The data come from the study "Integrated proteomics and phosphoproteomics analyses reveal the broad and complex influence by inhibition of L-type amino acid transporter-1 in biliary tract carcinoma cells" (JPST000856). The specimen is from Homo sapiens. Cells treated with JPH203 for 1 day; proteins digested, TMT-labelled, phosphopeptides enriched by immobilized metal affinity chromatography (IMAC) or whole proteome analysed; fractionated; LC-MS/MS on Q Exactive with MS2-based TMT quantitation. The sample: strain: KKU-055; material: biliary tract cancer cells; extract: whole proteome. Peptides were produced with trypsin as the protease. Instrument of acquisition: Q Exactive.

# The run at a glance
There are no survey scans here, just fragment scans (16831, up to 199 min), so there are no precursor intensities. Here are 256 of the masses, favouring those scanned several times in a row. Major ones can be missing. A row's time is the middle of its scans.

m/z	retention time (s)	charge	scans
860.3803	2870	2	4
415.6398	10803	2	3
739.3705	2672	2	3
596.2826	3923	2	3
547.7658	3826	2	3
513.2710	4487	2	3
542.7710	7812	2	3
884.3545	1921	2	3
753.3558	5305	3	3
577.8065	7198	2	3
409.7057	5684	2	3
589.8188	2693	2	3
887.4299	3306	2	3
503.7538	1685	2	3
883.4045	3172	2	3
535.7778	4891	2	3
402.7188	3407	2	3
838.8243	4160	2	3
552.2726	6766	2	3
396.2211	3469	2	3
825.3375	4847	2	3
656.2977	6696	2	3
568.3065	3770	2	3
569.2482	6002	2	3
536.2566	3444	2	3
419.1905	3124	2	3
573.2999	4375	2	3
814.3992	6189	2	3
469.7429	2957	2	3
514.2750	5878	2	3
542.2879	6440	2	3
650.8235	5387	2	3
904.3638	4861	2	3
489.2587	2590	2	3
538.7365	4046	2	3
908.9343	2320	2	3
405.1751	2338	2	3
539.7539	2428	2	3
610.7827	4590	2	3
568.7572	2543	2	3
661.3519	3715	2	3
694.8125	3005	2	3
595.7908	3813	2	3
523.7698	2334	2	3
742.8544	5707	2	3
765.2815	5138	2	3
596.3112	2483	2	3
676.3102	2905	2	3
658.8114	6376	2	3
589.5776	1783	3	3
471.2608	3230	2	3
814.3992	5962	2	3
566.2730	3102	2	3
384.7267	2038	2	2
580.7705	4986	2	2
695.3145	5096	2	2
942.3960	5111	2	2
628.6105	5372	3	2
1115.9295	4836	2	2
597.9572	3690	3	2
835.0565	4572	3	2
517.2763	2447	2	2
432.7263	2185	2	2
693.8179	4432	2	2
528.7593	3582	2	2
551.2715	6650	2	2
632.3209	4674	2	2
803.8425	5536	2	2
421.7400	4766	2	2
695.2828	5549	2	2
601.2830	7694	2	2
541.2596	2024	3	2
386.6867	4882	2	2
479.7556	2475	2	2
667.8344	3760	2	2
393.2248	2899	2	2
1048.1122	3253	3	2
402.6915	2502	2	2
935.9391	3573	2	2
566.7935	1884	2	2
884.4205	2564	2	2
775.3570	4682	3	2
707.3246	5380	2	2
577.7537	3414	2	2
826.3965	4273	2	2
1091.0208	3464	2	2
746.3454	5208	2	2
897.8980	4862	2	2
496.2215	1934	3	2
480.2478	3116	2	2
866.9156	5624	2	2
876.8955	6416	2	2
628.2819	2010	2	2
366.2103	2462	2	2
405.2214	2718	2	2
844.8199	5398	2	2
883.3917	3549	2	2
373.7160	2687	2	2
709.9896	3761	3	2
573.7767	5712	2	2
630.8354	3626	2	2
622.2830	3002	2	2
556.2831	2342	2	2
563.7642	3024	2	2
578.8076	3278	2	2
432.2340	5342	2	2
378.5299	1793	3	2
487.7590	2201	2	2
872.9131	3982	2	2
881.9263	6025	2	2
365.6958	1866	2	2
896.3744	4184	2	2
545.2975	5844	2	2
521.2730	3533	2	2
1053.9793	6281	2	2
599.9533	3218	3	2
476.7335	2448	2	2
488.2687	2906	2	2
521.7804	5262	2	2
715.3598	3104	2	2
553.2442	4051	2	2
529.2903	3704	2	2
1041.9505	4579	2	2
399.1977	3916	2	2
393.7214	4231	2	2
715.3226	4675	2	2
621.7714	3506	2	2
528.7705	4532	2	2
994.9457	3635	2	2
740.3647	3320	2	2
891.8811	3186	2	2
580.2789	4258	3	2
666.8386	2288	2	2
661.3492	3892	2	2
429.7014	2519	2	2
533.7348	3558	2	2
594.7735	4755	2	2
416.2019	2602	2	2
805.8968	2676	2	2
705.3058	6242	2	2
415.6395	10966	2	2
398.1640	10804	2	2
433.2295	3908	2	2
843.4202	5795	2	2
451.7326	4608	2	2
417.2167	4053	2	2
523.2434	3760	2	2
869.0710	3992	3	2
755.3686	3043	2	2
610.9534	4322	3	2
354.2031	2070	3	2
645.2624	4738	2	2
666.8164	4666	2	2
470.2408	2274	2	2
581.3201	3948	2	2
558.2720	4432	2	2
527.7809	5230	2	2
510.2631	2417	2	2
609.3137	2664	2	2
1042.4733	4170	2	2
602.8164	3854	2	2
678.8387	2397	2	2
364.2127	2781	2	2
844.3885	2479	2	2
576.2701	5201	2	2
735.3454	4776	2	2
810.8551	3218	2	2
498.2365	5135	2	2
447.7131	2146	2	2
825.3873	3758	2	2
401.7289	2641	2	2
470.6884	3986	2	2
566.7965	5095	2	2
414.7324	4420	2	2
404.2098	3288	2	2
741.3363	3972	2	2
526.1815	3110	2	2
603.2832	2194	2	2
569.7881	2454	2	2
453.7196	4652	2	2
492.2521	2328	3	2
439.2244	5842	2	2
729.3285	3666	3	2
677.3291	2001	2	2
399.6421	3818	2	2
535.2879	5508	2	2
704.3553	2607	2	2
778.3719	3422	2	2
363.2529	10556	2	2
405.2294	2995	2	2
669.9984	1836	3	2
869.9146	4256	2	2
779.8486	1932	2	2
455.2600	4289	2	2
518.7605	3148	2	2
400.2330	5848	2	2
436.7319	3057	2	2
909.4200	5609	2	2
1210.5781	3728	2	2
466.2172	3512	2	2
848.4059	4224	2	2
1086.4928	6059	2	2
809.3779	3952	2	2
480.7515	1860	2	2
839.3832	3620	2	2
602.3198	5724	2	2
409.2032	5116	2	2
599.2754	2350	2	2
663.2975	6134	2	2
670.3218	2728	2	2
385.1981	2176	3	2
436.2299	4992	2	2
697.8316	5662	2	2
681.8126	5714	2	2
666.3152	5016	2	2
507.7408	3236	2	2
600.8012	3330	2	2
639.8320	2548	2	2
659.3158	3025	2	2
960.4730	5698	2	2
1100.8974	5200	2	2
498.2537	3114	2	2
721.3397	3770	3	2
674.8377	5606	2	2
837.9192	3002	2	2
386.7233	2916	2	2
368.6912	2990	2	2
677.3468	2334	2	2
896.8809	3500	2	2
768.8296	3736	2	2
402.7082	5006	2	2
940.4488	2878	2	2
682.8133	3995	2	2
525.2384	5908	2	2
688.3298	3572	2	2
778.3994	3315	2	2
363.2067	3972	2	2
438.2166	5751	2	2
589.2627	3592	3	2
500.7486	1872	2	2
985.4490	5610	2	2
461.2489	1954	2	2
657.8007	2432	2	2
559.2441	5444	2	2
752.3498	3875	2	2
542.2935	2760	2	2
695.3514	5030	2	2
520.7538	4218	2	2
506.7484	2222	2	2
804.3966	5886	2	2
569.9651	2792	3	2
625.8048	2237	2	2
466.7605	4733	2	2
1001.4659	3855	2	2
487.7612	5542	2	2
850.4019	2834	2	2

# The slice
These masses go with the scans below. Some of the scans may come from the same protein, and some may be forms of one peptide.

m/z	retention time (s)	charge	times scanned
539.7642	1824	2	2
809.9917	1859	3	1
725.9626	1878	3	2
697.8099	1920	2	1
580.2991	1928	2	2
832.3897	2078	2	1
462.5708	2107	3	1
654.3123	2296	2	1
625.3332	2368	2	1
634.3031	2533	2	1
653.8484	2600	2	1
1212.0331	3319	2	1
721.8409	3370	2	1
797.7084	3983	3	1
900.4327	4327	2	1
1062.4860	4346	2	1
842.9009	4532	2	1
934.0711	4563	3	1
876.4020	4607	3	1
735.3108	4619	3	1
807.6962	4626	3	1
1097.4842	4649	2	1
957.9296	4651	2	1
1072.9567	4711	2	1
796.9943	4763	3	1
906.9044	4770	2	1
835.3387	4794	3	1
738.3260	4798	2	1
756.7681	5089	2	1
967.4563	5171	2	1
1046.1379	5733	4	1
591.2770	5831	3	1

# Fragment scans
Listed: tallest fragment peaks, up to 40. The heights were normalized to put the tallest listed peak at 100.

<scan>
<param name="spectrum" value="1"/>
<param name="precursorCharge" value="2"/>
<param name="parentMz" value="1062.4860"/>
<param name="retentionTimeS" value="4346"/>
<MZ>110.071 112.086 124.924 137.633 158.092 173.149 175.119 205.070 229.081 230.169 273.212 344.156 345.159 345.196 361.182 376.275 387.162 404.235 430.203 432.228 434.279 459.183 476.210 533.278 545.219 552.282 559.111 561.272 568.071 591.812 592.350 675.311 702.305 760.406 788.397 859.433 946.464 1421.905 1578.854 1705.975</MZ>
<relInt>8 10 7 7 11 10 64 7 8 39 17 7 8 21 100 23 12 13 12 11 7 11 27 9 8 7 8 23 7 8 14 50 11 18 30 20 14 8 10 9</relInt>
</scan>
Annotated peaks: 112.086 is immonium R-NH3 | 158.092 is y1-NH3 | 175.119 is y1 | 230.169 is tag ion | 344.156 is y3-NH3 | 345.196 is b1 | 361.182 is y3 | 404.235 is a2 | 432.228 is b2 | 459.183 is y4-NH3 | 476.210 is y4 | 533.278 is a3 | 561.272 is b3 | 675.311 is b4 | 702.305 is y6 | 760.406 is a5 | 788.397 is b5 | 859.433 is b6 | 946.464 is b7
Proposed peptides:
* [TMT6plex]-DSENLASPSEYPEN[Deamidated]GER | good
Protein: Nuclear pore complex protein Nup98-Nup96 (NUP98, P52948)

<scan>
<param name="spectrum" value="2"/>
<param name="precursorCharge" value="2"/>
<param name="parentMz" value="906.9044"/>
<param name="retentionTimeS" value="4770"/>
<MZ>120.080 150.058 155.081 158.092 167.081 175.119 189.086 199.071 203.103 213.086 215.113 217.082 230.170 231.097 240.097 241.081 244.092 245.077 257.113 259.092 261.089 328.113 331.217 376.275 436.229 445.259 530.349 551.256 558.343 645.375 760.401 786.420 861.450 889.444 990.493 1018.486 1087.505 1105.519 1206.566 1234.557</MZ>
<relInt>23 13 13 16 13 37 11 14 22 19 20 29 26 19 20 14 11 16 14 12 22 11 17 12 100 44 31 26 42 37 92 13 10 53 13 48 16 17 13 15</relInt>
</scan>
Annotated peaks: 150.058 is y1 | 189.086 is int(ES-CO) | 199.071 is int(ES-H2O) | 203.103 is int(TE-CO) | 213.086 is int(TE-H2O) | 217.082 is int(ES) | 230.170 is tag ion | 231.097 is int(TE) | 241.081 is int(EE-H2O) | 245.077 is int(DE) | 259.092 is int(EE) | 261.089 is y2-H2O | 331.217 is b1 | 445.259 is b2 | 530.349 is a3 | 558.343 is b3 | 645.375 is b4 | 760.401 is b5 | 861.450 is a6 | 889.444 is b6 | 990.493 is a7 | 1018.486 is b7 | 1087.505 is b8-H2O | 1105.519 is b8 | 1206.566 is a9 | 1234.557 is b9
Proposed peptides:
* [TMT6plex]-TNISDEESEQATEM | firm
Protein: Vinculin (VCL, P18206)

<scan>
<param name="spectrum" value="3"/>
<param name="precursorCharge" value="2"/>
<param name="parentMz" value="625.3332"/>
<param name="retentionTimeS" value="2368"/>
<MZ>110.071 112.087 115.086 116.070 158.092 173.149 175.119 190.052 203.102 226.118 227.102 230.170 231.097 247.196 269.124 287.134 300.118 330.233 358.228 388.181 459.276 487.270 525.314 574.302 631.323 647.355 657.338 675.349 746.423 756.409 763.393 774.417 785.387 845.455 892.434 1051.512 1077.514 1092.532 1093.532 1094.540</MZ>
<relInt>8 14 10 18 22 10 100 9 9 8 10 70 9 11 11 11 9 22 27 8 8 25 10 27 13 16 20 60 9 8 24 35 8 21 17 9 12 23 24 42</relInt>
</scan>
Annotated peaks: 112.087 is immonium R-NH3 | 158.092 is y1-NH3 | 175.119 is y1 | 203.102 is int(TE-CO) | 230.170 is tag ion | 231.097 is int(TE) | 287.134 is y2-NH3 | 330.233 is a1 | 358.228 is b1 | 388.181 is y3-NH3 | 459.276 is a2 | 487.270 is b2 | 574.302 is b3 | 647.355 is a4 | 657.338 is b4-H2O | 675.349 is b4 | 746.423 is a5 | 756.409 is b5-H2O | 763.393 is y7 | 774.417 is b5 | 845.455 is b6 | 892.434 is y8
Proposed peptides:
* [TMT6plex]-QESTVATER | firm
Protein: Pinin (PNN, Q9H307)

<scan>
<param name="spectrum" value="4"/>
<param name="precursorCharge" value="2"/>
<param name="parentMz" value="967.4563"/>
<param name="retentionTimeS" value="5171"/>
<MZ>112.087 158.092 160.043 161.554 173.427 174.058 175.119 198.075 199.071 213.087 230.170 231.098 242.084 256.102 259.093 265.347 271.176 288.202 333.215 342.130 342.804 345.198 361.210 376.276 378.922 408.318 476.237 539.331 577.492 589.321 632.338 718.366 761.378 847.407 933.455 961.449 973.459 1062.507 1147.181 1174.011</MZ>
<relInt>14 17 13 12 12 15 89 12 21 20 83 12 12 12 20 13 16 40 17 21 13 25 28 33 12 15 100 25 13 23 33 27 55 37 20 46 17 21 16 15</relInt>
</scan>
Annotated peaks: 112.087 is immonium R-NH3 | 158.092 is y1-NH3 | 175.119 is y1 | 213.087 is int(PD) | 230.170 is tag ion | 231.098 is int(EE-CO) | 259.093 is int(EE) | 271.176 is y2-NH3 | 288.202 is y2 | 333.215 is a1 | 342.130 is int(PDE) | 361.210 is b1 | 476.237 is b2 | 589.321 is b3 | 632.338 is y5 | 718.366 is b4 | 761.378 is y6 | 847.407 is b5 | 933.455 is a6 | 961.449 is b6 | 973.459 is y8
Proposed peptides:
* [TMT6plex]-MDLEENPDEQSEIR | firm
Protein: Zinc finger and BTB domain-containing protein 1 (ZBTB1, Q9Y2K1)

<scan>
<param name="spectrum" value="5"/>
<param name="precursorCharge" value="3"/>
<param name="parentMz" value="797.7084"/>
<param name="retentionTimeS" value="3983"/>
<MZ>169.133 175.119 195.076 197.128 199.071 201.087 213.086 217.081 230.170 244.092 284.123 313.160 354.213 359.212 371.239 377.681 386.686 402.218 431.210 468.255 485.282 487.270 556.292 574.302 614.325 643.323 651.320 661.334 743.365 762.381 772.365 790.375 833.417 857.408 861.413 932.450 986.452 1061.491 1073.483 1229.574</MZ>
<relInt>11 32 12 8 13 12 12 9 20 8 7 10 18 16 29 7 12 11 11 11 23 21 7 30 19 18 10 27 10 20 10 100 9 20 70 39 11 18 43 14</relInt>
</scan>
Annotated peaks: 169.133 is int(PV-CO) | 175.119 is y1 | 197.128 is int(PV) | 199.071 is int(SE-H2O) | 201.087 is int(EA) | 217.081 is int(SE) | 230.170 is tag ion | 244.092 is int(EN) | 354.213 is y3-NH3 | 359.212 is b1 | 371.239 is y3 | 468.255 is y4-NH3 | 485.282 is y4 | 487.270 is b2 | 556.292 is b3-H2O | 574.302 is b3 | 614.325 is y5 | 643.323 is b4-H2O | 661.334 is b4 | 743.365 is y6 | 762.381 is a5 | 772.365 is b5-H2O | 790.375 is b5 | 833.417 is a6 | 857.408 is y7 | 861.413 is b6 | 932.450 is b7 | 986.452 is y8 | 1061.491 is b8 | 1073.483 is y9 | 1229.574 is y11
Proposed peptides:
* [TMT6plex]-EQSSEAAETGVSENEENPVR | firm
Protein: Sister chromatid cohesion protein PDS5 homolog A (PDS5A, Q29RF7)

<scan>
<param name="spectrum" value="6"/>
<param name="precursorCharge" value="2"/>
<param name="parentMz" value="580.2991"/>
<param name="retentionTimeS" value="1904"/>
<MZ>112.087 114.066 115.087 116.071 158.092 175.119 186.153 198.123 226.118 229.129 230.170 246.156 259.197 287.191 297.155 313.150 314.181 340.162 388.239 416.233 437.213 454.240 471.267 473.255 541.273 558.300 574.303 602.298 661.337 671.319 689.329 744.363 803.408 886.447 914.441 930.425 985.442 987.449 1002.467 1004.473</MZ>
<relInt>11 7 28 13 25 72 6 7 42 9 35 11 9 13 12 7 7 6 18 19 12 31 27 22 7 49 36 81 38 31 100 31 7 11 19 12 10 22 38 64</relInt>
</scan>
Annotated peaks: 112.087 is immonium R-NH3 | 158.092 is y1-NH3 | 175.119 is y1 | 198.123 is int(PQ-CO) | 226.118 is int(PQ) | 229.129 is y2-NH3 | 230.170 is tag ion | 246.156 is y2 | 259.197 is a1 | 287.191 is b1 | 297.155 is int(PQA) | 313.150 is int(SPQ) | 388.239 is a2 | 416.233 is b2 | 454.240 is y4-NH3 | 471.267 is y4 | 473.255 is b3 | 541.273 is y5-NH3 | 558.300 is y5 | 574.303 is a4 | 602.298 is b4 | 661.337 is a5 | 671.319 is b5-H2O | 689.329 is b5 | 744.363 is y7 | 886.447 is a7 | 914.441 is b7
Proposed peptides:
* [TMT6plex]-GEGESPQAR | firm
Protein: Vinculin (VCL, P18206)

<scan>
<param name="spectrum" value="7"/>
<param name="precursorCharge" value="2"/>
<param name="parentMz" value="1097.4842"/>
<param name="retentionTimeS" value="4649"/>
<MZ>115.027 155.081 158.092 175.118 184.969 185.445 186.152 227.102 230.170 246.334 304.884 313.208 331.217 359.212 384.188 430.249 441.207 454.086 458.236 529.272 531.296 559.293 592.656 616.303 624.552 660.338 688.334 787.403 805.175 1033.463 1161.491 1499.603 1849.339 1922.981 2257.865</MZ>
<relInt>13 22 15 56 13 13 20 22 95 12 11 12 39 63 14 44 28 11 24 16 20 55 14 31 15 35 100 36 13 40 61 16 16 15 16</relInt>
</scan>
Annotated peaks: 155.081 is int(GP) | 158.092 is y1-NH3 | 175.118 is y1 | 227.102 is int(PE) | 230.170 is tag ion | 331.217 is a1 | 359.212 is b1 | 384.188 is y3-NH3 | 430.249 is b2 | 441.207 is y4-NH3 | 458.236 is y4 | 529.272 is y5 | 531.296 is a3 | 559.293 is b3 | 616.303 is y6 | 660.338 is a4 | 688.334 is b4 | 787.403 is b5 | 1033.463 is b7 | 1161.491 is y11
Proposed peptides:
* [TMT6plex]-EAEEVMDAGC[Carbamidomethyl]QESAGPER | firm
Protein: Ribonucleases P/MRP protein subunit POP1 (POP1, Q99575)

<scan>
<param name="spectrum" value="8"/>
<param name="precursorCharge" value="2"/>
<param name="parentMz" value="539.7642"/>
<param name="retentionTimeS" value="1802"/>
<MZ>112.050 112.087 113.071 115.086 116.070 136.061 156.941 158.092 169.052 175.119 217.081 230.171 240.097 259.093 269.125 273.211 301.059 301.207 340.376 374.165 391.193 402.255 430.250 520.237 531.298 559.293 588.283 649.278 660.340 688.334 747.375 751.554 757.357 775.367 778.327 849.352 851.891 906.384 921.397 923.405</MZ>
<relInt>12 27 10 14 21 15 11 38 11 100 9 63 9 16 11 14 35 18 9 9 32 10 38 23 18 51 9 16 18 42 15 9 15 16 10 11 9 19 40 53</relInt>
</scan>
Annotated peaks: 112.087 is immonium R-NH3 | 158.092 is y1-NH3 | 175.119 is y1 | 217.081 is int(ES) | 230.171 is tag ion | 259.093 is int(EE) | 273.211 is a1 | 301.207 is b1 | 374.165 is y3-NH3 | 391.193 is y3 | 402.255 is a2 | 430.250 is b2 | 520.237 is y4 | 531.298 is a3 | 559.293 is b3 | 649.278 is y5 | 660.340 is a4 | 688.334 is b4 | 747.375 is a5 | 757.357 is b5-H2O | 775.367 is b5 | 778.327 is y6
Proposed peptides:
* [TMT6plex]-AEEESER | firm
Protein: Asparagine synthetase [glutamine-hydrolyzing] (ASNS, P08243)

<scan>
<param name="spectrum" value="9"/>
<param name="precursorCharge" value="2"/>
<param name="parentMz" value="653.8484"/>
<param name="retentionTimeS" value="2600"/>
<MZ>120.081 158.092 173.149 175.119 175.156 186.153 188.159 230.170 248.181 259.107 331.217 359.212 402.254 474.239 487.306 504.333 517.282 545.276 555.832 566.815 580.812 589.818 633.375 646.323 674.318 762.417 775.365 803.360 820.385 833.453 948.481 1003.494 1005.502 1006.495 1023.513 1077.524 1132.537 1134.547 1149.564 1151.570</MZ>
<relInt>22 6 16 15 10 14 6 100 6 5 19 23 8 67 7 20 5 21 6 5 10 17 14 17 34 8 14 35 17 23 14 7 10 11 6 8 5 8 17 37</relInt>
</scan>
Annotated peaks: 230.170 is tag ion | 331.217 is a1 | 359.212 is b1 | 474.239 is b2 | 487.306 is y2-NH3 | 504.333 is y2 | 517.282 is a3 | 545.276 is b3 | 580.812 is b6^2+ | 633.375 is y3 | 646.323 is a4 | 674.318 is b4 | 762.417 is y4 | 775.365 is a5 | 803.360 is b5 | 833.453 is y5 | 948.481 is y6
Proposed peptides:
* [TMT6plex]-EDAEEK[TMT6plex]Q | firm
Protein: Ran-specific GTPase-activating protein (RANBP1, P43487)

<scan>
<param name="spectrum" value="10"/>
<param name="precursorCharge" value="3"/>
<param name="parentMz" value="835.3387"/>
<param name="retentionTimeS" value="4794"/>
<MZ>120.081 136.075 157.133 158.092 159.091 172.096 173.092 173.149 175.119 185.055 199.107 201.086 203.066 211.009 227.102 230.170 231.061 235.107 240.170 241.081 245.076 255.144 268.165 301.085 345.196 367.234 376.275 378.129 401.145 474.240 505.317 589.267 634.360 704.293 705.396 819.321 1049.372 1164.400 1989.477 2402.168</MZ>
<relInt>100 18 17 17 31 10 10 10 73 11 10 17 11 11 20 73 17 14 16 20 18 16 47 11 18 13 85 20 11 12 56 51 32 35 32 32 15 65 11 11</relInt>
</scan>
Annotated peaks: 120.081 is immonium F | 173.092 is int(EA-CO) | 201.086 is int(EA) | 203.066 is int(DD-CO) | 230.170 is tag ion | 231.061 is int(DD) | 245.076 is int(ED) | 345.196 is b1 | 376.275 is y1 | 378.129 is int(DDF) | 474.240 is b2 | 505.317 is y2 | 589.267 is b3 | 634.360 is y3 | 704.293 is b4 | 705.396 is y4 | 819.321 is b5 | 1049.372 is b7 | 1164.400 is b8
Proposed peptides:
* [TMT6plex]-DEDDDDDDFDDEEAEEK[TMT6plex] | firm
Protein: Nucleophosmin (NPM1, P06748)

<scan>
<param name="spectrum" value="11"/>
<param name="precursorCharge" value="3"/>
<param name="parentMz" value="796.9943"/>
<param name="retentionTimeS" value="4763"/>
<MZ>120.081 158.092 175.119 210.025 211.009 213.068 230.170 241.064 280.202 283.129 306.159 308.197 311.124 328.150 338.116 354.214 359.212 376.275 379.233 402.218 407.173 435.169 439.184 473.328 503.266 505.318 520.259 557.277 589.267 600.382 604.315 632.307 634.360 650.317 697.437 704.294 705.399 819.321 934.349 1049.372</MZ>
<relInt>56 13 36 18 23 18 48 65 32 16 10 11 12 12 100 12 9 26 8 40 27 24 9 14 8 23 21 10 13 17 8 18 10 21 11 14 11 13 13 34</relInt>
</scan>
Against scan 10, this peptide measures about 115.03 Da lighter. Recurring here: scan 10's y1, y2, y3 and y4. Moved by the same mass: scan 10's b2 to 359.212 (b1 here), b4 to 589.267 (b3 here), b5 to 704.294 (b4 here), b7 to 934.349 (b6 here), b8 to 1049.372 (b7 here).
Annotated peaks: 120.081 is immonium F | 230.170 is tag ion | 359.212 is b1 | 376.275 is y1 | 505.318 is y2 | 589.267 is b3 | 634.360 is y3 | 704.294 is b4 | 705.399 is y4 | 819.321 is b5 | 934.349 is b6 | 1049.372 is b7
Proposed peptides:
* [TMT6plex]-EDDDDDDFDDEEAEEK[TMT6plex] | firm
Protein: Nucleophosmin (NPM1, P06748)

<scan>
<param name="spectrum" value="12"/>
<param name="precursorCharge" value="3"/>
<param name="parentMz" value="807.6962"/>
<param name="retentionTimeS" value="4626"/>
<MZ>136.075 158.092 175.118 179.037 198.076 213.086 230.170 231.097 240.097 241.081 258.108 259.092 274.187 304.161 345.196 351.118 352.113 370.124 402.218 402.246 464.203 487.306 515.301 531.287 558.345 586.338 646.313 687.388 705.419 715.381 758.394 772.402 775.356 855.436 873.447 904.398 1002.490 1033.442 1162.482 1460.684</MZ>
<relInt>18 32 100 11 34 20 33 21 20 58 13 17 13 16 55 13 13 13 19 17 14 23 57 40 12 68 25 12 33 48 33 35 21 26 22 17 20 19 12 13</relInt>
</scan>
Annotated peaks: 158.092 is y1-NH3 | 175.118 is y1 | 213.086 is int(TE-H2O) | 230.170 is tag ion | 231.097 is int(TE) | 240.097 is int(EQ-H2O) | 241.081 is int(EE-H2O) | 258.108 is int(EQ) | 259.092 is int(EE) | 274.187 is y2 | 345.196 is b1 | 402.218 is b2 | 402.246 is y3 | 487.306 is a3 | 515.301 is b3 | 531.287 is y4 | 558.345 is a4 | 586.338 is b4 | 646.313 is y5 | 687.388 is a5 | 715.381 is b5 | 772.402 is b6 | 775.356 is y6 | 855.436 is b7-H2O | 873.447 is b7 | 904.398 is y7 | 1002.490 is b8 | 1033.442 is y8 | 1162.482 is y9
Proposed peptides:
* [TMT6plex]-N[Deamidated]GLAEGTEQEEEEEDEQVR | firm
Protein: N-alpha-acetyltransferase 30 (NAA30, Q147X3)

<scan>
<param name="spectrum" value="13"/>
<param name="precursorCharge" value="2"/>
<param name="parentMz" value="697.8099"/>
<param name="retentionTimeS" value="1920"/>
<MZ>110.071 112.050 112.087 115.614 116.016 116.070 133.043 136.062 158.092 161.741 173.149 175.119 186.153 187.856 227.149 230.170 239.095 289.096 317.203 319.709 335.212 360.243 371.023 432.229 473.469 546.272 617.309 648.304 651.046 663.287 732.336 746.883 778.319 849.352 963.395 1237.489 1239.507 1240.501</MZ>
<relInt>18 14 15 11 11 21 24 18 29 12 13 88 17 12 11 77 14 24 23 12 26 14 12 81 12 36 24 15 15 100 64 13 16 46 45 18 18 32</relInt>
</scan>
Annotated peaks: 112.087 is immonium R-NH3 | 133.043 is immonium C(cam) | 158.092 is y1-NH3 | 175.119 is y1 | 230.170 is tag ion | 289.096 is int(C[Carbamidomethyl]Q) | 317.203 is b1 | 432.229 is b2 | 546.272 is b3 | 617.309 is b4 | 663.287 is y5 | 732.336 is b5 | 778.319 is y6 | 849.352 is y7 | 963.395 is y8
Proposed peptides:
* [TMT6plex]-SN[Deamidated]NADC[Carbamidomethyl]QAER | firm
Protein: Tuftelin (TUFT1, Q9NNX1)

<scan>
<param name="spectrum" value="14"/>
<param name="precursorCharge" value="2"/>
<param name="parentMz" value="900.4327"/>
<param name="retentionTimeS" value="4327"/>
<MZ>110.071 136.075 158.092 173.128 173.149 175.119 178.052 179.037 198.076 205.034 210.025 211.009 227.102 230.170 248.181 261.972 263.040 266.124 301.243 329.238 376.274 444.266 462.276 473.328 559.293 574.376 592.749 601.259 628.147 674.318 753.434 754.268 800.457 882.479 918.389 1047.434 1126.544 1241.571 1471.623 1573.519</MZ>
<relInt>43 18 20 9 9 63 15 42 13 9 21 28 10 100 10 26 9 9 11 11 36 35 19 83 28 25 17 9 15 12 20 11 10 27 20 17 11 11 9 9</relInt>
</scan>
Annotated peaks: 110.071 is immonium H | 158.092 is y1-NH3 | 175.119 is y1 | 230.170 is tag ion | 301.243 is a1 | 329.238 is b1 | 444.266 is b2 | 559.293 is b3 | 592.749 is b8^2+ | 674.318 is b4 | 753.434 is y6 | 882.479 is y7 | 918.389 is b6 | 1047.434 is b7 | 1126.544 is y9 | 1241.571 is y10 | 1471.623 is y12
Proposed peptides:
* [TMT6plex]-VDN[Deamidated]DEN[Deamidated]EHQLSLR | firm
Protein: Nucleophosmin (NPM1, P06748)

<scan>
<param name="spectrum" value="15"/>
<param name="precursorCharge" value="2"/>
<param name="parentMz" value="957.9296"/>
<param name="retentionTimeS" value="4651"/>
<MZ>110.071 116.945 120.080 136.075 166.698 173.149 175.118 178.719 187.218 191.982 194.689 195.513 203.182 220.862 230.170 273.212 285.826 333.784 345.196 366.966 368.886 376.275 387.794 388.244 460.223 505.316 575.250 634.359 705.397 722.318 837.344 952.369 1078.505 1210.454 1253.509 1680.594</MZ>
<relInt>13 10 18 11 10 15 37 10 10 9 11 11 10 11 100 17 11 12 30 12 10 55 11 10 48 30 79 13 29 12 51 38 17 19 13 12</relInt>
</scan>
Against scan 11, this peptide measures about 474.12 Da lighter. Recurring here: that scan's y1, y2, y3 and y4. Moved by the same mass: scan 11's b5 to 345.196 (b1 here), b6 to 460.223 (b2 here), b7 to 575.250 (b3 here).
Annotated peaks: 120.080 is immonium F | 230.170 is tag ion | 345.196 is b1 | 376.275 is y1 | 460.223 is b2 | 505.316 is y2 | 575.250 is b3 | 634.359 is y3 | 705.397 is y4 | 722.318 is b4 | 837.344 is b5 | 952.369 is b6 | 1078.505 is y7 | 1210.454 is b8
Proposed peptides:
* [TMT6plex]-DDDFDDEEAEEK[TMT6plex] | firm
Protein: Nucleophosmin (NPM1, P06748)

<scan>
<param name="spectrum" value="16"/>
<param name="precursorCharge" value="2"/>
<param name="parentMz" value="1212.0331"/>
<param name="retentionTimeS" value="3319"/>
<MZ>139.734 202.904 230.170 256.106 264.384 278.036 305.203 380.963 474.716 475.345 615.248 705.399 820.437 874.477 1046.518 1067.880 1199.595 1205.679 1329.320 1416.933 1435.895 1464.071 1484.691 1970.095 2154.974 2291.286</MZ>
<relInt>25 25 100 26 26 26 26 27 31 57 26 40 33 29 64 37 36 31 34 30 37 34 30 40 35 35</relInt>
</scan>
Annotated peaks: 230.170 is tag ion | 475.345 is y2 | 705.399 is y4 | 820.437 is y5 | 1046.518 is y7
Proposed peptides:
* [TMT6plex]-RES[Phospho]RQES[Phospho]DPEDDDVK[TMT6plex] | good
Protein: Pinin (PNN, Q9H307)

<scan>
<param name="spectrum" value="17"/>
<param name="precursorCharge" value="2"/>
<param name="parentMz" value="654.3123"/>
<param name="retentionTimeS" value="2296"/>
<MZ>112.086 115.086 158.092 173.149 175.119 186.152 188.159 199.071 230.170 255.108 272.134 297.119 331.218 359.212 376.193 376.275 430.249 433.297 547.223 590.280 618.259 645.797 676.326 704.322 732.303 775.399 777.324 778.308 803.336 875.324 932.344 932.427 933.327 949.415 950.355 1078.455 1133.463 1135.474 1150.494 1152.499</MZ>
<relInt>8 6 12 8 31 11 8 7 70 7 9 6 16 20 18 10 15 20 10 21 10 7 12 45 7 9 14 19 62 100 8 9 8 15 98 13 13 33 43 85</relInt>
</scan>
Annotated peaks: 112.086 is immonium R-NH3 | 158.092 is y1-NH3 | 175.119 is y1 | 230.170 is tag ion | 272.134 is y2-NH3 | 331.218 is a1 | 359.212 is b1 | 376.193 is y3 | 430.249 is b2 | 590.280 is b3 | 645.797 is p-NH3^2+ | 676.326 is a4 | 704.322 is b4 | 932.427 is b6 | 949.415 is y8
Proposed peptides:
* [TMT6plex]-EAC[Carbamidomethyl]NVESNR | firm
Protein: Protein diaphanous homolog 3 (DIAPH3, Q9NSV4)

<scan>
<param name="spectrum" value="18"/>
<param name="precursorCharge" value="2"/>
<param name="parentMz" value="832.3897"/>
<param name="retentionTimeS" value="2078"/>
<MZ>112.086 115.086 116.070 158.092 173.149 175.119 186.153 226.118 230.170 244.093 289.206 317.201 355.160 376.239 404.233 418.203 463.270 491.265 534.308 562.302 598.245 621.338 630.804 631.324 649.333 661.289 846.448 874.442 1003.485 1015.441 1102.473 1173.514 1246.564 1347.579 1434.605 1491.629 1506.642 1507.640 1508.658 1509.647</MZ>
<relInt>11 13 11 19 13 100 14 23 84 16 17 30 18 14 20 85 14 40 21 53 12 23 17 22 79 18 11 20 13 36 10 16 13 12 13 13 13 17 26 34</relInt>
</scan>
Annotated peaks: 112.086 is immonium R-NH3 | 158.092 is y1-NH3 | 175.119 is y1 | 226.118 is int(PQ) | 230.170 is tag ion | 244.093 is int(QD) | 289.206 is a1 | 317.201 is b1 | 355.160 is int(PQE) | 376.239 is a2 | 404.233 is b2 | 418.203 is y3 | 463.270 is a3 | 491.265 is b3 | 534.308 is a4 | 562.302 is b4 | 598.245 is int(PQEQD) | 621.338 is a5 | 631.324 is b5-H2O | 649.333 is b5 | 661.289 is y5 | 846.448 is a7 | 874.442 is b7 | 1003.485 is b8 | 1015.441 is y8 | 1102.473 is y9 | 1173.514 is y10 | 1246.564 is b10 | 1347.579 is y12
Proposed peptides:
* [TMT6plex]-SSSASPQEQDQDR | firm
Protein: DNA-directed RNA polymerase, mitochondrial (POLRMT, O00411)

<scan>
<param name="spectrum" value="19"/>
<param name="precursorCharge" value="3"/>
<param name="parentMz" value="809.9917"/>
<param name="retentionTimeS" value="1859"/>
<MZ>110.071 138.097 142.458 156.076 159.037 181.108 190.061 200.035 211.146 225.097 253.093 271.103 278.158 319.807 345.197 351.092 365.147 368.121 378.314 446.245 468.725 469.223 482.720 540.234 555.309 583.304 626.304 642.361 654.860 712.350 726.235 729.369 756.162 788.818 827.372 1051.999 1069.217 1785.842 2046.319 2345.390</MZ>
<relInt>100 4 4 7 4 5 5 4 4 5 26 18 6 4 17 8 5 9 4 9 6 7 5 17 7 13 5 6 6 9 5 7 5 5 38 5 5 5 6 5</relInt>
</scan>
Annotated peaks: 110.071 is immonium H | 253.093 is y2-H2O | 271.103 is y2 | 345.197 is b1 | 368.121 is y3-NH3 | 446.245 is b2 | 482.720 is b6^2+ | 540.234 is b7^2+ | 555.309 is a3 | 583.304 is b3 | 712.350 is b4 | 827.372 is b5
Proposed peptides:
* [TMT6plex]-DTHEDHDTSTENTDESNHD | good
Protein: Ran-specific GTPase-activating protein (RANBP1, P43487)

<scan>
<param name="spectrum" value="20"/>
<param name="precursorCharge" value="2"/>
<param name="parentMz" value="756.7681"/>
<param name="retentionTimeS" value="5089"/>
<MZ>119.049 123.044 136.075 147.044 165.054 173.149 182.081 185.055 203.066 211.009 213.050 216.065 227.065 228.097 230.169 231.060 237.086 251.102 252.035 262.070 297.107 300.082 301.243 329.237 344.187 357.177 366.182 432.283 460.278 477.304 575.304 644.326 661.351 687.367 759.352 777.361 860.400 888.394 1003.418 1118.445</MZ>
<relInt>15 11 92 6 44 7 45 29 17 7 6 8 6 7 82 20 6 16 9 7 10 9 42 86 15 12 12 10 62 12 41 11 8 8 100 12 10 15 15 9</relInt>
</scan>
Annotated peaks: 136.075 is immonium Y | 182.081 is y1 | 203.066 is int(DD-CO) | 230.169 is tag ion | 231.060 is int(DD) | 297.107 is y2 | 301.243 is a1 | 329.237 is b1 | 432.283 is a2 | 460.278 is b2 | 575.304 is b3 | 644.326 is b4-H3PO4 | 759.352 is b5-H3PO4 | 888.394 is b6-H3PO4 | 1003.418 is b7-H3PO4 | 1118.445 is b8-H3PO4
Proposed peptides:
* [TMT6plex]-VMDS[Phospho]DEDDDY | firm
Protein: Programmed cell death protein 5 (PDCD5, O14737)

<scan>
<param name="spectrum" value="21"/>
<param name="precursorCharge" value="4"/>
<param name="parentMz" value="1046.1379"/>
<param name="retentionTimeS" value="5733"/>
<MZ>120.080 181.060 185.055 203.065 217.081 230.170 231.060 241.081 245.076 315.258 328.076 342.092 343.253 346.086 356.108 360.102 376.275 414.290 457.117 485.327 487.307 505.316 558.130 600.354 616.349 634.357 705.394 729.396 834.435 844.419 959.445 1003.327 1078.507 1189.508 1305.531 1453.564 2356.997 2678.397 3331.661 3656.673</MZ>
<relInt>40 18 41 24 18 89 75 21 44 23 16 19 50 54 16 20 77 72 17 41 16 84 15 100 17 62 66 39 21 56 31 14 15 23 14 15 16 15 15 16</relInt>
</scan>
Compared with scan 10, the neutral mass is about 1677.53 Da heavier. Recurring here: that scan's y1, y2, y3 and y4.
Annotated peaks: 120.080 is immonium F | 203.065 is int(DD-CO) | 217.081 is int(DE-CO) | 230.170 is tag ion | 231.060 is int(DD) | 245.076 is int(DE) | 315.258 is a1 | 342.092 is int(DED-H2O) | 343.253 is b1 | 346.086 is int(DDD) | 360.102 is int(DED) | 376.275 is y1 | 414.290 is b2 | 485.327 is b3 | 487.307 is y2-H2O | 505.316 is y2 | 600.354 is b4 | 616.349 is y3-H2O | 634.357 is y3 | 705.394 is y4 | 729.396 is b5 | 834.435 is y5 | 844.419 is b6 | 959.445 is b7 | 1078.507 is y7 | 1189.508 is b9
Proposed peptides:
* [TMT6plex]-LAADEDDDDDDEEDDDEDDDDDDFDDEEAEEK[TMT6plex] | good
Protein: Nucleophosmin (NPM1, P06748)

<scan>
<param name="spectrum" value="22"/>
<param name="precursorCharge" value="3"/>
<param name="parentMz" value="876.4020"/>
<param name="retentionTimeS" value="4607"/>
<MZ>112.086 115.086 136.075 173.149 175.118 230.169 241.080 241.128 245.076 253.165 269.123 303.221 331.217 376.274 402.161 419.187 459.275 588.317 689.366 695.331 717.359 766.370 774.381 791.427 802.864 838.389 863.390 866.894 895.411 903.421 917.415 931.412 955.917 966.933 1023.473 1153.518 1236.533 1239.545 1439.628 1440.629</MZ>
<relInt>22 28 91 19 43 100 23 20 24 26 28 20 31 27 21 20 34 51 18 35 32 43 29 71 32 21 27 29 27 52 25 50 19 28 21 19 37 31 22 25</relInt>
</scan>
Annotated peaks: 112.086 is immonium R-NH3 | 136.075 is immonium Y | 230.169 is tag ion | 245.076 is y2-H2O | 303.221 is a1 | 331.217 is b1 | 402.161 is y3-NH3 | 419.187 is y3 | 459.275 is b2 | 588.317 is b3 | 689.366 is a4 | 695.331 is y5 | 717.359 is b4 | 766.370 is y6 | 774.381 is b5 | 802.864 is b12^2+ | 866.894 is b13^2+ | 895.411 is y7 | 903.421 is b6 | 931.412 is b14^2+ | 955.917 is y16^2+ | 966.933 is b15^2+ | 1023.473 is y8 | 1239.545 is y10 | 1439.628 is y12 | 1440.629 is y12 13C
Proposed peptides:
* [TMT6plex]-TQEEGEERAESEQEAYLRED | firm
Protein: Diablo IAP-binding mitochondrial protein (DIABLO, Q9NR28)

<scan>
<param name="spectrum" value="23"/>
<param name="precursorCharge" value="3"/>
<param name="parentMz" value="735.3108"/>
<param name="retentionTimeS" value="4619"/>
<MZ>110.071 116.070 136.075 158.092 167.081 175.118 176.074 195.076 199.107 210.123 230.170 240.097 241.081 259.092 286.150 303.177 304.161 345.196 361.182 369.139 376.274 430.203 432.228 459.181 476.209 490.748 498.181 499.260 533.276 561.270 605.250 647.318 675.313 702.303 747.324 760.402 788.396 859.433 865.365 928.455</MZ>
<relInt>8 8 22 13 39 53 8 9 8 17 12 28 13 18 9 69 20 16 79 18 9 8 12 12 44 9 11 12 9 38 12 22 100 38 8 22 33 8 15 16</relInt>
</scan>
Relative to scan 1, this peptide measures about 79.95 Da heavier. The peaks in common include that scan's b3, b4, b5, b6, y1, y3, y4 and y6.
Annotated peaks: 136.075 is immonium Y | 158.092 is y1-NH3 | 175.118 is y1 | 230.170 is tag ion | 286.150 is y2-H2O | 304.161 is y2 | 345.196 is b1 | 361.182 is y3 | 432.228 is b2 | 459.181 is y4-NH3 | 476.209 is y4 | 533.276 is a3 | 561.270 is b3 | 605.250 is y5 | 647.318 is a4 | 675.313 is b4 | 702.303 is y6 | 760.402 is a5 | 788.396 is b5 | 859.433 is b6 | 928.455 is b7-H2O
Proposed peptides:
* [TMT6plex]-DSENLASPSEY[Phospho]PEN[Deamidated]GER | good
Protein: Nuclear pore complex protein Nup98-Nup96 (NUP98, P52948)

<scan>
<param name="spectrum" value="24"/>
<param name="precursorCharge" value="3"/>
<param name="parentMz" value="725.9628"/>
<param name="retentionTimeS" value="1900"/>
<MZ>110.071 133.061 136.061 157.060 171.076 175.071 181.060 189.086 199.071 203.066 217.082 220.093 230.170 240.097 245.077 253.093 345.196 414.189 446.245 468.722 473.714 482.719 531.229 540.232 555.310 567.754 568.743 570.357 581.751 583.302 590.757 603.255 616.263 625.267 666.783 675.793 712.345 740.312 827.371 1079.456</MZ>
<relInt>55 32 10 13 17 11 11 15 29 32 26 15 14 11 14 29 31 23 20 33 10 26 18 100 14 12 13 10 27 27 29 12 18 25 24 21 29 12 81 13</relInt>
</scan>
Against scan 19, the neutral mass is about 252.09 Da lighter. The peaks in common include that scan's b1, b2, b3, b4, b5, b6^2+ and b7^2+.
Annotated peaks: 110.071 is immonium H | 133.061 is y1 | 171.076 is int(TS-H2O) | 189.086 is int(TS) | 199.071 is int(DT-H2O) | 203.066 is y2-NH3 | 217.082 is int(DT) | 220.093 is y2 | 230.170 is tag ion | 245.077 is int(ED) | 253.093 is int(DH) | 345.196 is b1 | 414.189 is b5^2+ | 446.245 is b2 | 473.714 is b6-H2O^2+ | 482.719 is b6^2+ | 531.229 is b7-H2O^2+ | 540.232 is b7^2+ | 555.310 is a3 | 581.751 is b8-H2O^2+ | 583.302 is b3 | 590.757 is b8^2+ | 625.267 is b9-H2O^2+ | 675.793 is b10-H2O^2+ | 712.345 is b4 | 740.312 is b11-H2O^2+ | 827.371 is b5 | 1079.456 is b7
Proposed peptides:
* [TMT6plex]-DTHEDHDTSTENTDESN | firm
Protein: Ran-specific GTPase-activating protein (RANBP1, P43487)

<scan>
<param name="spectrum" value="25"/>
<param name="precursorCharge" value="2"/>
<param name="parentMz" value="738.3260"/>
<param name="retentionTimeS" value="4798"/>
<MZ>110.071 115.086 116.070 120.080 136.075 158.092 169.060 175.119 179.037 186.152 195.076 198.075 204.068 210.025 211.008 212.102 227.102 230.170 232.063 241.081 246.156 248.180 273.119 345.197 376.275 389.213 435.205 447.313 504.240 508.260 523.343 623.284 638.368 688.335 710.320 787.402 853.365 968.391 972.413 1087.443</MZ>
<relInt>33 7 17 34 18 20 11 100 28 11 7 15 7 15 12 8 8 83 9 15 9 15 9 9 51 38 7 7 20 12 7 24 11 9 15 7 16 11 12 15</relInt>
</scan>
Annotated peaks: 120.080 is immonium F | 136.075 is immonium Y | 158.092 is y1-NH3 | 175.119 is y1 | 230.170 is tag ion | 273.119 is y2-NH3 | 389.213 is y3 | 504.240 is y4 | 508.260 is b2 | 623.284 is b3 | 710.320 is b4 | 853.365 is y7 | 968.391 is y8 | 972.413 is b6 | 1087.443 is b7
Proposed peptides:
* [TMT6plex]-YDDSFDDVDR | firm
Protein: Mitogen-activated protein kinase 12 (MAPK12, P53778)

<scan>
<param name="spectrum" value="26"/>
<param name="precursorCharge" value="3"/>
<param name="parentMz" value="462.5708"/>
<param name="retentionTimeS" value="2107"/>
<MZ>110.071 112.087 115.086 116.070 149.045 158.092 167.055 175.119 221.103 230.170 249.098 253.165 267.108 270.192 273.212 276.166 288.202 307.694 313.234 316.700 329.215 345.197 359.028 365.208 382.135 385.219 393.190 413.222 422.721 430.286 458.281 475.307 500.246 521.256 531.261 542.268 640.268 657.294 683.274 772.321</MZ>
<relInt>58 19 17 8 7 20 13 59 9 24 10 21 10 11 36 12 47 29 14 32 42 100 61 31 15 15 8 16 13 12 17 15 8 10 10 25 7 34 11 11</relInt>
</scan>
Annotated peaks: 110.071 is immonium H | 112.087 is immonium R-NH3 | 158.092 is y1-NH3 | 175.119 is y1 | 230.170 is tag ion | 249.098 is int(EH-H2O) | 267.108 is int(EH) | 270.192 is int(LR) | 276.166 is y2 | 307.694 is b3^2+ | 345.197 is b1 | 365.208 is b4^2+ | 382.135 is int(DEH) | 385.219 is int(LRN[Deamidated]) | 413.222 is y3 | 422.721 is b5^2+ | 430.286 is a2 | 458.281 is b2 | 500.246 is int(LRN[Deamidated]D) | 521.256 is y8^2+ | 542.268 is y4 | 640.268 is y5-NH3 | 657.294 is y5 | 772.321 is y6
Proposed peptides:
* [TMT6plex]-DLRN[Deamidated]DEHTR | firm
Protein: Transforming protein RhoA (RHOA, P61586)

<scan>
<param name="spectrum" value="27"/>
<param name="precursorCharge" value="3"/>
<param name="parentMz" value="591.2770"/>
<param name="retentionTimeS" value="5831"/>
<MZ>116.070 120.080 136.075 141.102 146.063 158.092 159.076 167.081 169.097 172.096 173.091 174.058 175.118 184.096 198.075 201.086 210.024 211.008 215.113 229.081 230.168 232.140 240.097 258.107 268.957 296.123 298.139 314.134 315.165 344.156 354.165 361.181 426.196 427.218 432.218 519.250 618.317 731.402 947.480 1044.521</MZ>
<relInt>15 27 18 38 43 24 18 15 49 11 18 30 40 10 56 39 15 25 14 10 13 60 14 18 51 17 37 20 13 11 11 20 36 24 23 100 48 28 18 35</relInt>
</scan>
Annotated peaks: 141.102 is int(PA-CO) | 146.063 is a1 | 158.092 is y1-NH3 | 159.076 is int(SA) | 169.097 is int(PA) | 173.091 is int(AE-CO) | 174.058 is b1 | 175.118 is y1 | 201.086 is int(AE) | 215.113 is y2-NH3 | 232.140 is y2 | 240.097 is int(EQ-H2O) | 258.107 is int(EQ) | 296.123 is int(PSE-H2O) | 298.139 is int(EPA) | 314.134 is int(PSE) | 344.156 is y3-NH3 | 361.181 is y3 | 426.196 is int(PAEQ) | 427.218 is int(PSEL) | 432.218 is y4 | 519.250 is y5 | 618.317 is y6 | 731.402 is y7 | 947.480 is y9 | 1044.521 is y10
Proposed peptides:
* [Acetyl]-MEPAEQPSELVSAEGR | firm
Protein: Guanine nucleotide exchange factor MSS4 (RABIF, P47224)

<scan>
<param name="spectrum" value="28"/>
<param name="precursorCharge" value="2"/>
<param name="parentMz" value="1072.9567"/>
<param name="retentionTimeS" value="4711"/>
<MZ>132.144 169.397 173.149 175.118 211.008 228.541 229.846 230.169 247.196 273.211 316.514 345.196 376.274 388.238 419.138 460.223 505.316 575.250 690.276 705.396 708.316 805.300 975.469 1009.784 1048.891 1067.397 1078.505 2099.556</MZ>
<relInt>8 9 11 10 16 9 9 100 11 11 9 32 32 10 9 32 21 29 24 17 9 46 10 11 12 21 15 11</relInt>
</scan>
Against scan 15, this peptide measures about 230.05 Da heavier. The peaks in common include that scan's b1, b2, b3, y1, y2, y4 and y7. Shifted by that mass: that scan's b5 to 1067.397 (b7 here).
Annotated peaks: 230.169 is tag ion | 345.196 is b1 | 376.274 is y1 | 460.223 is b2 | 505.316 is y2 | 575.250 is b3 | 690.276 is b4 | 705.396 is y4 | 805.300 is b5 | 1067.397 is b7 | 1078.505 is y7
Proposed peptides:
* [TMT6plex]-DDDDDFDDEEAEEK[TMT6plex] | firm
Protein: Nucleophosmin (NPM1, P06748)

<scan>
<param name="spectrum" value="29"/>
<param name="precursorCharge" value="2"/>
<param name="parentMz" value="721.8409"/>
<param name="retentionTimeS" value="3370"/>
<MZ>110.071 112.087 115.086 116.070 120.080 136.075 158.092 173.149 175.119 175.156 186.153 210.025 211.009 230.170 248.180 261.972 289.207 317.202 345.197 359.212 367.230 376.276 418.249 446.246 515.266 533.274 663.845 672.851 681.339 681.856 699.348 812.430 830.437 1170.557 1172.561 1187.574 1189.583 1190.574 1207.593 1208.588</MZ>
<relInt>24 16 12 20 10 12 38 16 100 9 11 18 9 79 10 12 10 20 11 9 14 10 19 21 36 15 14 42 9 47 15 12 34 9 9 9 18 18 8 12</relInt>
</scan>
Annotated peaks: 112.087 is immonium R-NH3 | 158.092 is y1-NH3 | 175.119 is y1 | 230.170 is tag ion | 289.207 is a1 | 317.202 is b1 | 418.249 is a2 | 446.246 is b2 | 515.266 is b3-H3PO4 | 672.851 is p-H3PO4^2+ | 699.348 is b5-H3PO4 | 812.430 is b6-H3PO4 | 830.437 is y7
Proposed peptides:
* [TMT6plex]-SES[Phospho]PSLTQER | firm
Protein: Fanconi anemia group D2 protein (FANCD2, Q9BXW9)

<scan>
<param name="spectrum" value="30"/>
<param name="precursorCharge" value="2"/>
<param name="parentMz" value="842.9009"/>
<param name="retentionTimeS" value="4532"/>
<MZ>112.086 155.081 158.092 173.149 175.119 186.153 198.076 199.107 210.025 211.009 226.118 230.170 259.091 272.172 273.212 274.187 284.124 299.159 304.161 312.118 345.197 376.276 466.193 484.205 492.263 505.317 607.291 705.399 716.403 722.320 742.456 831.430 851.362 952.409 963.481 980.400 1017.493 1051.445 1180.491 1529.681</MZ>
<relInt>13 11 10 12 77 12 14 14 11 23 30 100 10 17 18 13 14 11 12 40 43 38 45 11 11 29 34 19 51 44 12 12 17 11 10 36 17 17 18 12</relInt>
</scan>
Compared with scan 15, this peptide measures about 230.06 Da lighter. Recurring here: scan 15's b1, y1, y2 and y4. Moved by the same mass: scan 15's b4 to 492.263 (b2 here), b5 to 607.291 (b3 here), b6 to 722.320 (b4 here), b8 to 980.400 (b6 here).
Annotated peaks: 230.170 is tag ion | 345.197 is b1 | 376.276 is y1 | 492.263 is b2 | 505.317 is y2 | 607.291 is b3 | 705.399 is y4 | 722.320 is b4 | 851.362 is b5 | 952.409 is a6 | 963.481 is y6 | 980.400 is b6 | 1051.445 is b7 | 1180.491 is b8
Proposed peptides:
* [TMT6plex]-DFDDEEAEEK[TMT6plex] | firm
Protein: Nucleophosmin (NPM1, P06748)

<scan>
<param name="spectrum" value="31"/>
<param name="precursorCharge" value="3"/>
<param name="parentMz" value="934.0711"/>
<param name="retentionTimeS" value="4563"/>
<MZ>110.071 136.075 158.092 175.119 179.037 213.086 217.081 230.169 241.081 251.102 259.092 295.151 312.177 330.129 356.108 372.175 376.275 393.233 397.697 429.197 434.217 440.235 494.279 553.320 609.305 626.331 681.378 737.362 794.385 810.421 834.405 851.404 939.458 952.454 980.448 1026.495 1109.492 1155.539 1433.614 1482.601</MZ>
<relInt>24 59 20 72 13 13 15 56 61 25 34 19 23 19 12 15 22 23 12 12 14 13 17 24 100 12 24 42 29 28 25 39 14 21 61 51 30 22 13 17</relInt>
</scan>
Annotated peaks: 110.071 is immonium H | 136.075 is immonium Y | 158.092 is y1-NH3 | 175.119 is y1 | 217.081 is int(TD) | 230.169 is tag ion | 241.081 is int(EE-H2O) | 259.092 is int(EE) | 295.151 is y2-NH3 | 312.177 is y2 | 393.233 is b1 | 440.235 is y3 | 494.279 is b2 | 553.320 is y4 | 609.305 is b3 | 681.378 is y5 | 737.362 is b4 | 794.385 is b5 | 810.421 is y6 | 851.404 is b6 | 939.458 is y7 | 952.454 is a7 | 980.448 is b7 | 1026.495 is y8 | 1109.492 is b8 | 1155.539 is y9 | 1433.614 is y11 | 1482.601 is b11
Proposed peptides:
* [TMT6plex]-YTDQGGEEEEDYESEEQLQHR | firm
Protein: Ubiquinone biosynthesis protein COQ9, mitochondrial (COQ9, O75208)

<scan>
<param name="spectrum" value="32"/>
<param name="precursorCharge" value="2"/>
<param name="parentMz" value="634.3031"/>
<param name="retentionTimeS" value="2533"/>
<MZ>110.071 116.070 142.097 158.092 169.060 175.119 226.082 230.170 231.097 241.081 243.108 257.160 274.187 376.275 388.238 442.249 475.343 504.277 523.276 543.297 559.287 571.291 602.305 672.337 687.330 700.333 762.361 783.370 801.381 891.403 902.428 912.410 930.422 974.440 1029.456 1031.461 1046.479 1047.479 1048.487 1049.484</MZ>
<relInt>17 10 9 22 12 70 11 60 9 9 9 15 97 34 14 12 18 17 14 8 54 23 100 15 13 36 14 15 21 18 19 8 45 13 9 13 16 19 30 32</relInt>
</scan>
Annotated peaks: 158.092 is y1-NH3 | 175.119 is y1 | 230.170 is tag ion | 257.160 is y2-NH3 | 274.187 is y2 | 442.249 is b2-CH4SO | 504.277 is y4 | 571.291 is b3-CH4SO | 602.305 is p-CH4SO^2+ | 700.333 is b4-CH4SO | 762.361 is y6 | 801.381 is b5-CH4SO | 891.403 is y7 | 930.422 is b6-CH4SO
Proposed peptides:
* [TMT6plex]-M[Oxidation]EEETEVR | firm
Protein: Pinin (PNN, Q9H307)

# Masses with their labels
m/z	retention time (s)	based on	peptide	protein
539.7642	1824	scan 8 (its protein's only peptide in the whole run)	[TMT6plex]-AEEESER	ASNS (rests on one peptide)
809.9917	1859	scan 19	[TMT6plex]-DTHEDHDTSTENTDESNHD	RANBP1
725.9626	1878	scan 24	[TMT6plex]-DTHEDHDTSTENTDESN	RANBP1
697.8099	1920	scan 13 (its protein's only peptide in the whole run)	[TMT6plex]-SN[Deamidated]NADC[Carbamidomethyl]QAER	TUFT1 (rests on one peptide)
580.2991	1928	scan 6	[TMT6plex]-GEGESPQAR	VCL
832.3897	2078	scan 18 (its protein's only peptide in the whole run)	[TMT6plex]-SSSASPQEQDQDR	POLRMT (rests on one peptide)
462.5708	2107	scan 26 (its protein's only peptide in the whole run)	[TMT6plex]-DLRN[Deamidated]DEHTR	RHOA (rests on one peptide)
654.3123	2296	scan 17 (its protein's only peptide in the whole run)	[TMT6plex]-EAC[Carbamidomethyl]NVESNR	DIAPH3 (rests on one peptide)
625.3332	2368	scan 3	[TMT6plex]-QESTVATER	PNN
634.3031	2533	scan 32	[TMT6plex]-M[Oxidation]EEETEVR	PNN
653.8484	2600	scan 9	[TMT6plex]-EDAEEK[TMT6plex]Q	RANBP1
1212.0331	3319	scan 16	[TMT6plex]-RES[Phospho]RQES[Phospho]DPEDDDVK[TMT6plex]	PNN
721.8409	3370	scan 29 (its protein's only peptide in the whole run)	[TMT6plex]-SES[Phospho]PSLTQER	FANCD2 (rests on one peptide)
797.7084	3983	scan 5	[TMT6plex]-EQSSEAAETGVSENEENPVR	PDS5A
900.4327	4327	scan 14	[TMT6plex]-VDN[Deamidated]DEN[Deamidated]EHQLSLR	NPM1
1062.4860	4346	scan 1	[TMT6plex]-DSENLASPSEYPEN[Deamidated]GER	NUP98
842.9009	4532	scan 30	[TMT6plex]-DFDDEEAEEK[TMT6plex]	NPM1
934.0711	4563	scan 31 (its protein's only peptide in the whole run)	[TMT6plex]-YTDQGGEEEEDYESEEQLQHR	COQ9 (rests on one peptide)
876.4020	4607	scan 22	[TMT6plex]-TQEEGEERAESEQEAYLRED	DIABLO
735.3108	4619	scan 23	[TMT6plex]-DSENLASPSEY[Phospho]PEN[Deamidated]GER	NUP98
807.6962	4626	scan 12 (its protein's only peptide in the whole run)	[TMT6plex]-N[Deamidated]GLAEGTEQEEEEEDEQVR	NAA30 (rests on one peptide)
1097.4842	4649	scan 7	[TMT6plex]-EAEEVMDAGC[Carbamidomethyl]QESAGPER	POP1
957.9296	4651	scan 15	[TMT6plex]-DDDFDDEEAEEK[TMT6plex]	NPM1
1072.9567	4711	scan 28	[TMT6plex]-DDDDDFDDEEAEEK[TMT6plex]	NPM1
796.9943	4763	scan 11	[TMT6plex]-EDDDDDDFDDEEAEEK[TMT6plex]	NPM1
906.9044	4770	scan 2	[TMT6plex]-TNISDEESEQATEM	VCL
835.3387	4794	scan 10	[TMT6plex]-DEDDDDDDFDDEEAEEK[TMT6plex]	NPM1
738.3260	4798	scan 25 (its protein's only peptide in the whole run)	[TMT6plex]-YDDSFDDVDR	MAPK12 (rests on one peptide)
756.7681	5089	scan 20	[TMT6plex]-VMDS[Phospho]DEDDDY	PDCD5
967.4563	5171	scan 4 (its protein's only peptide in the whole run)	[TMT6plex]-MDLEENPDEQSEIR	ZBTB1 (rests on one peptide)
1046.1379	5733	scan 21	[TMT6plex]-LAADEDDDDDDEEDDDEDDDDDDFDDEEAEEK[TMT6plex]	NPM1
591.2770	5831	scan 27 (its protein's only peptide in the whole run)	[Acetyl]-MEPAEQPSELVSAEGR	RABIF (rests on one peptide)

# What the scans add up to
- Scans 2 and 6: 2 peptides of Vinculin (VCL, P18206). These scans cover residues 562-570 and 1077-1090 of its 1134 residues.
- Scans 3, 16 and 32: 3 peptides of Pinin (PNN, Q9H307). These scans cover residues 94-108, 158-166 and 366-373 of its 717 residues.
- Scans 9, 19 and 24: 3 peptides of Ran-specific GTPase-activating protein (RANBP1, P43487). These scans cover residues 6-24 and 195-201 of its 201 residues.
- Scans 10, 11, 14, 15, 21, 28 and 30: 7 peptides of Nucleophosmin (NPM1, P06748). These scans cover residues 33-45 and 158-189 of its 294 residues.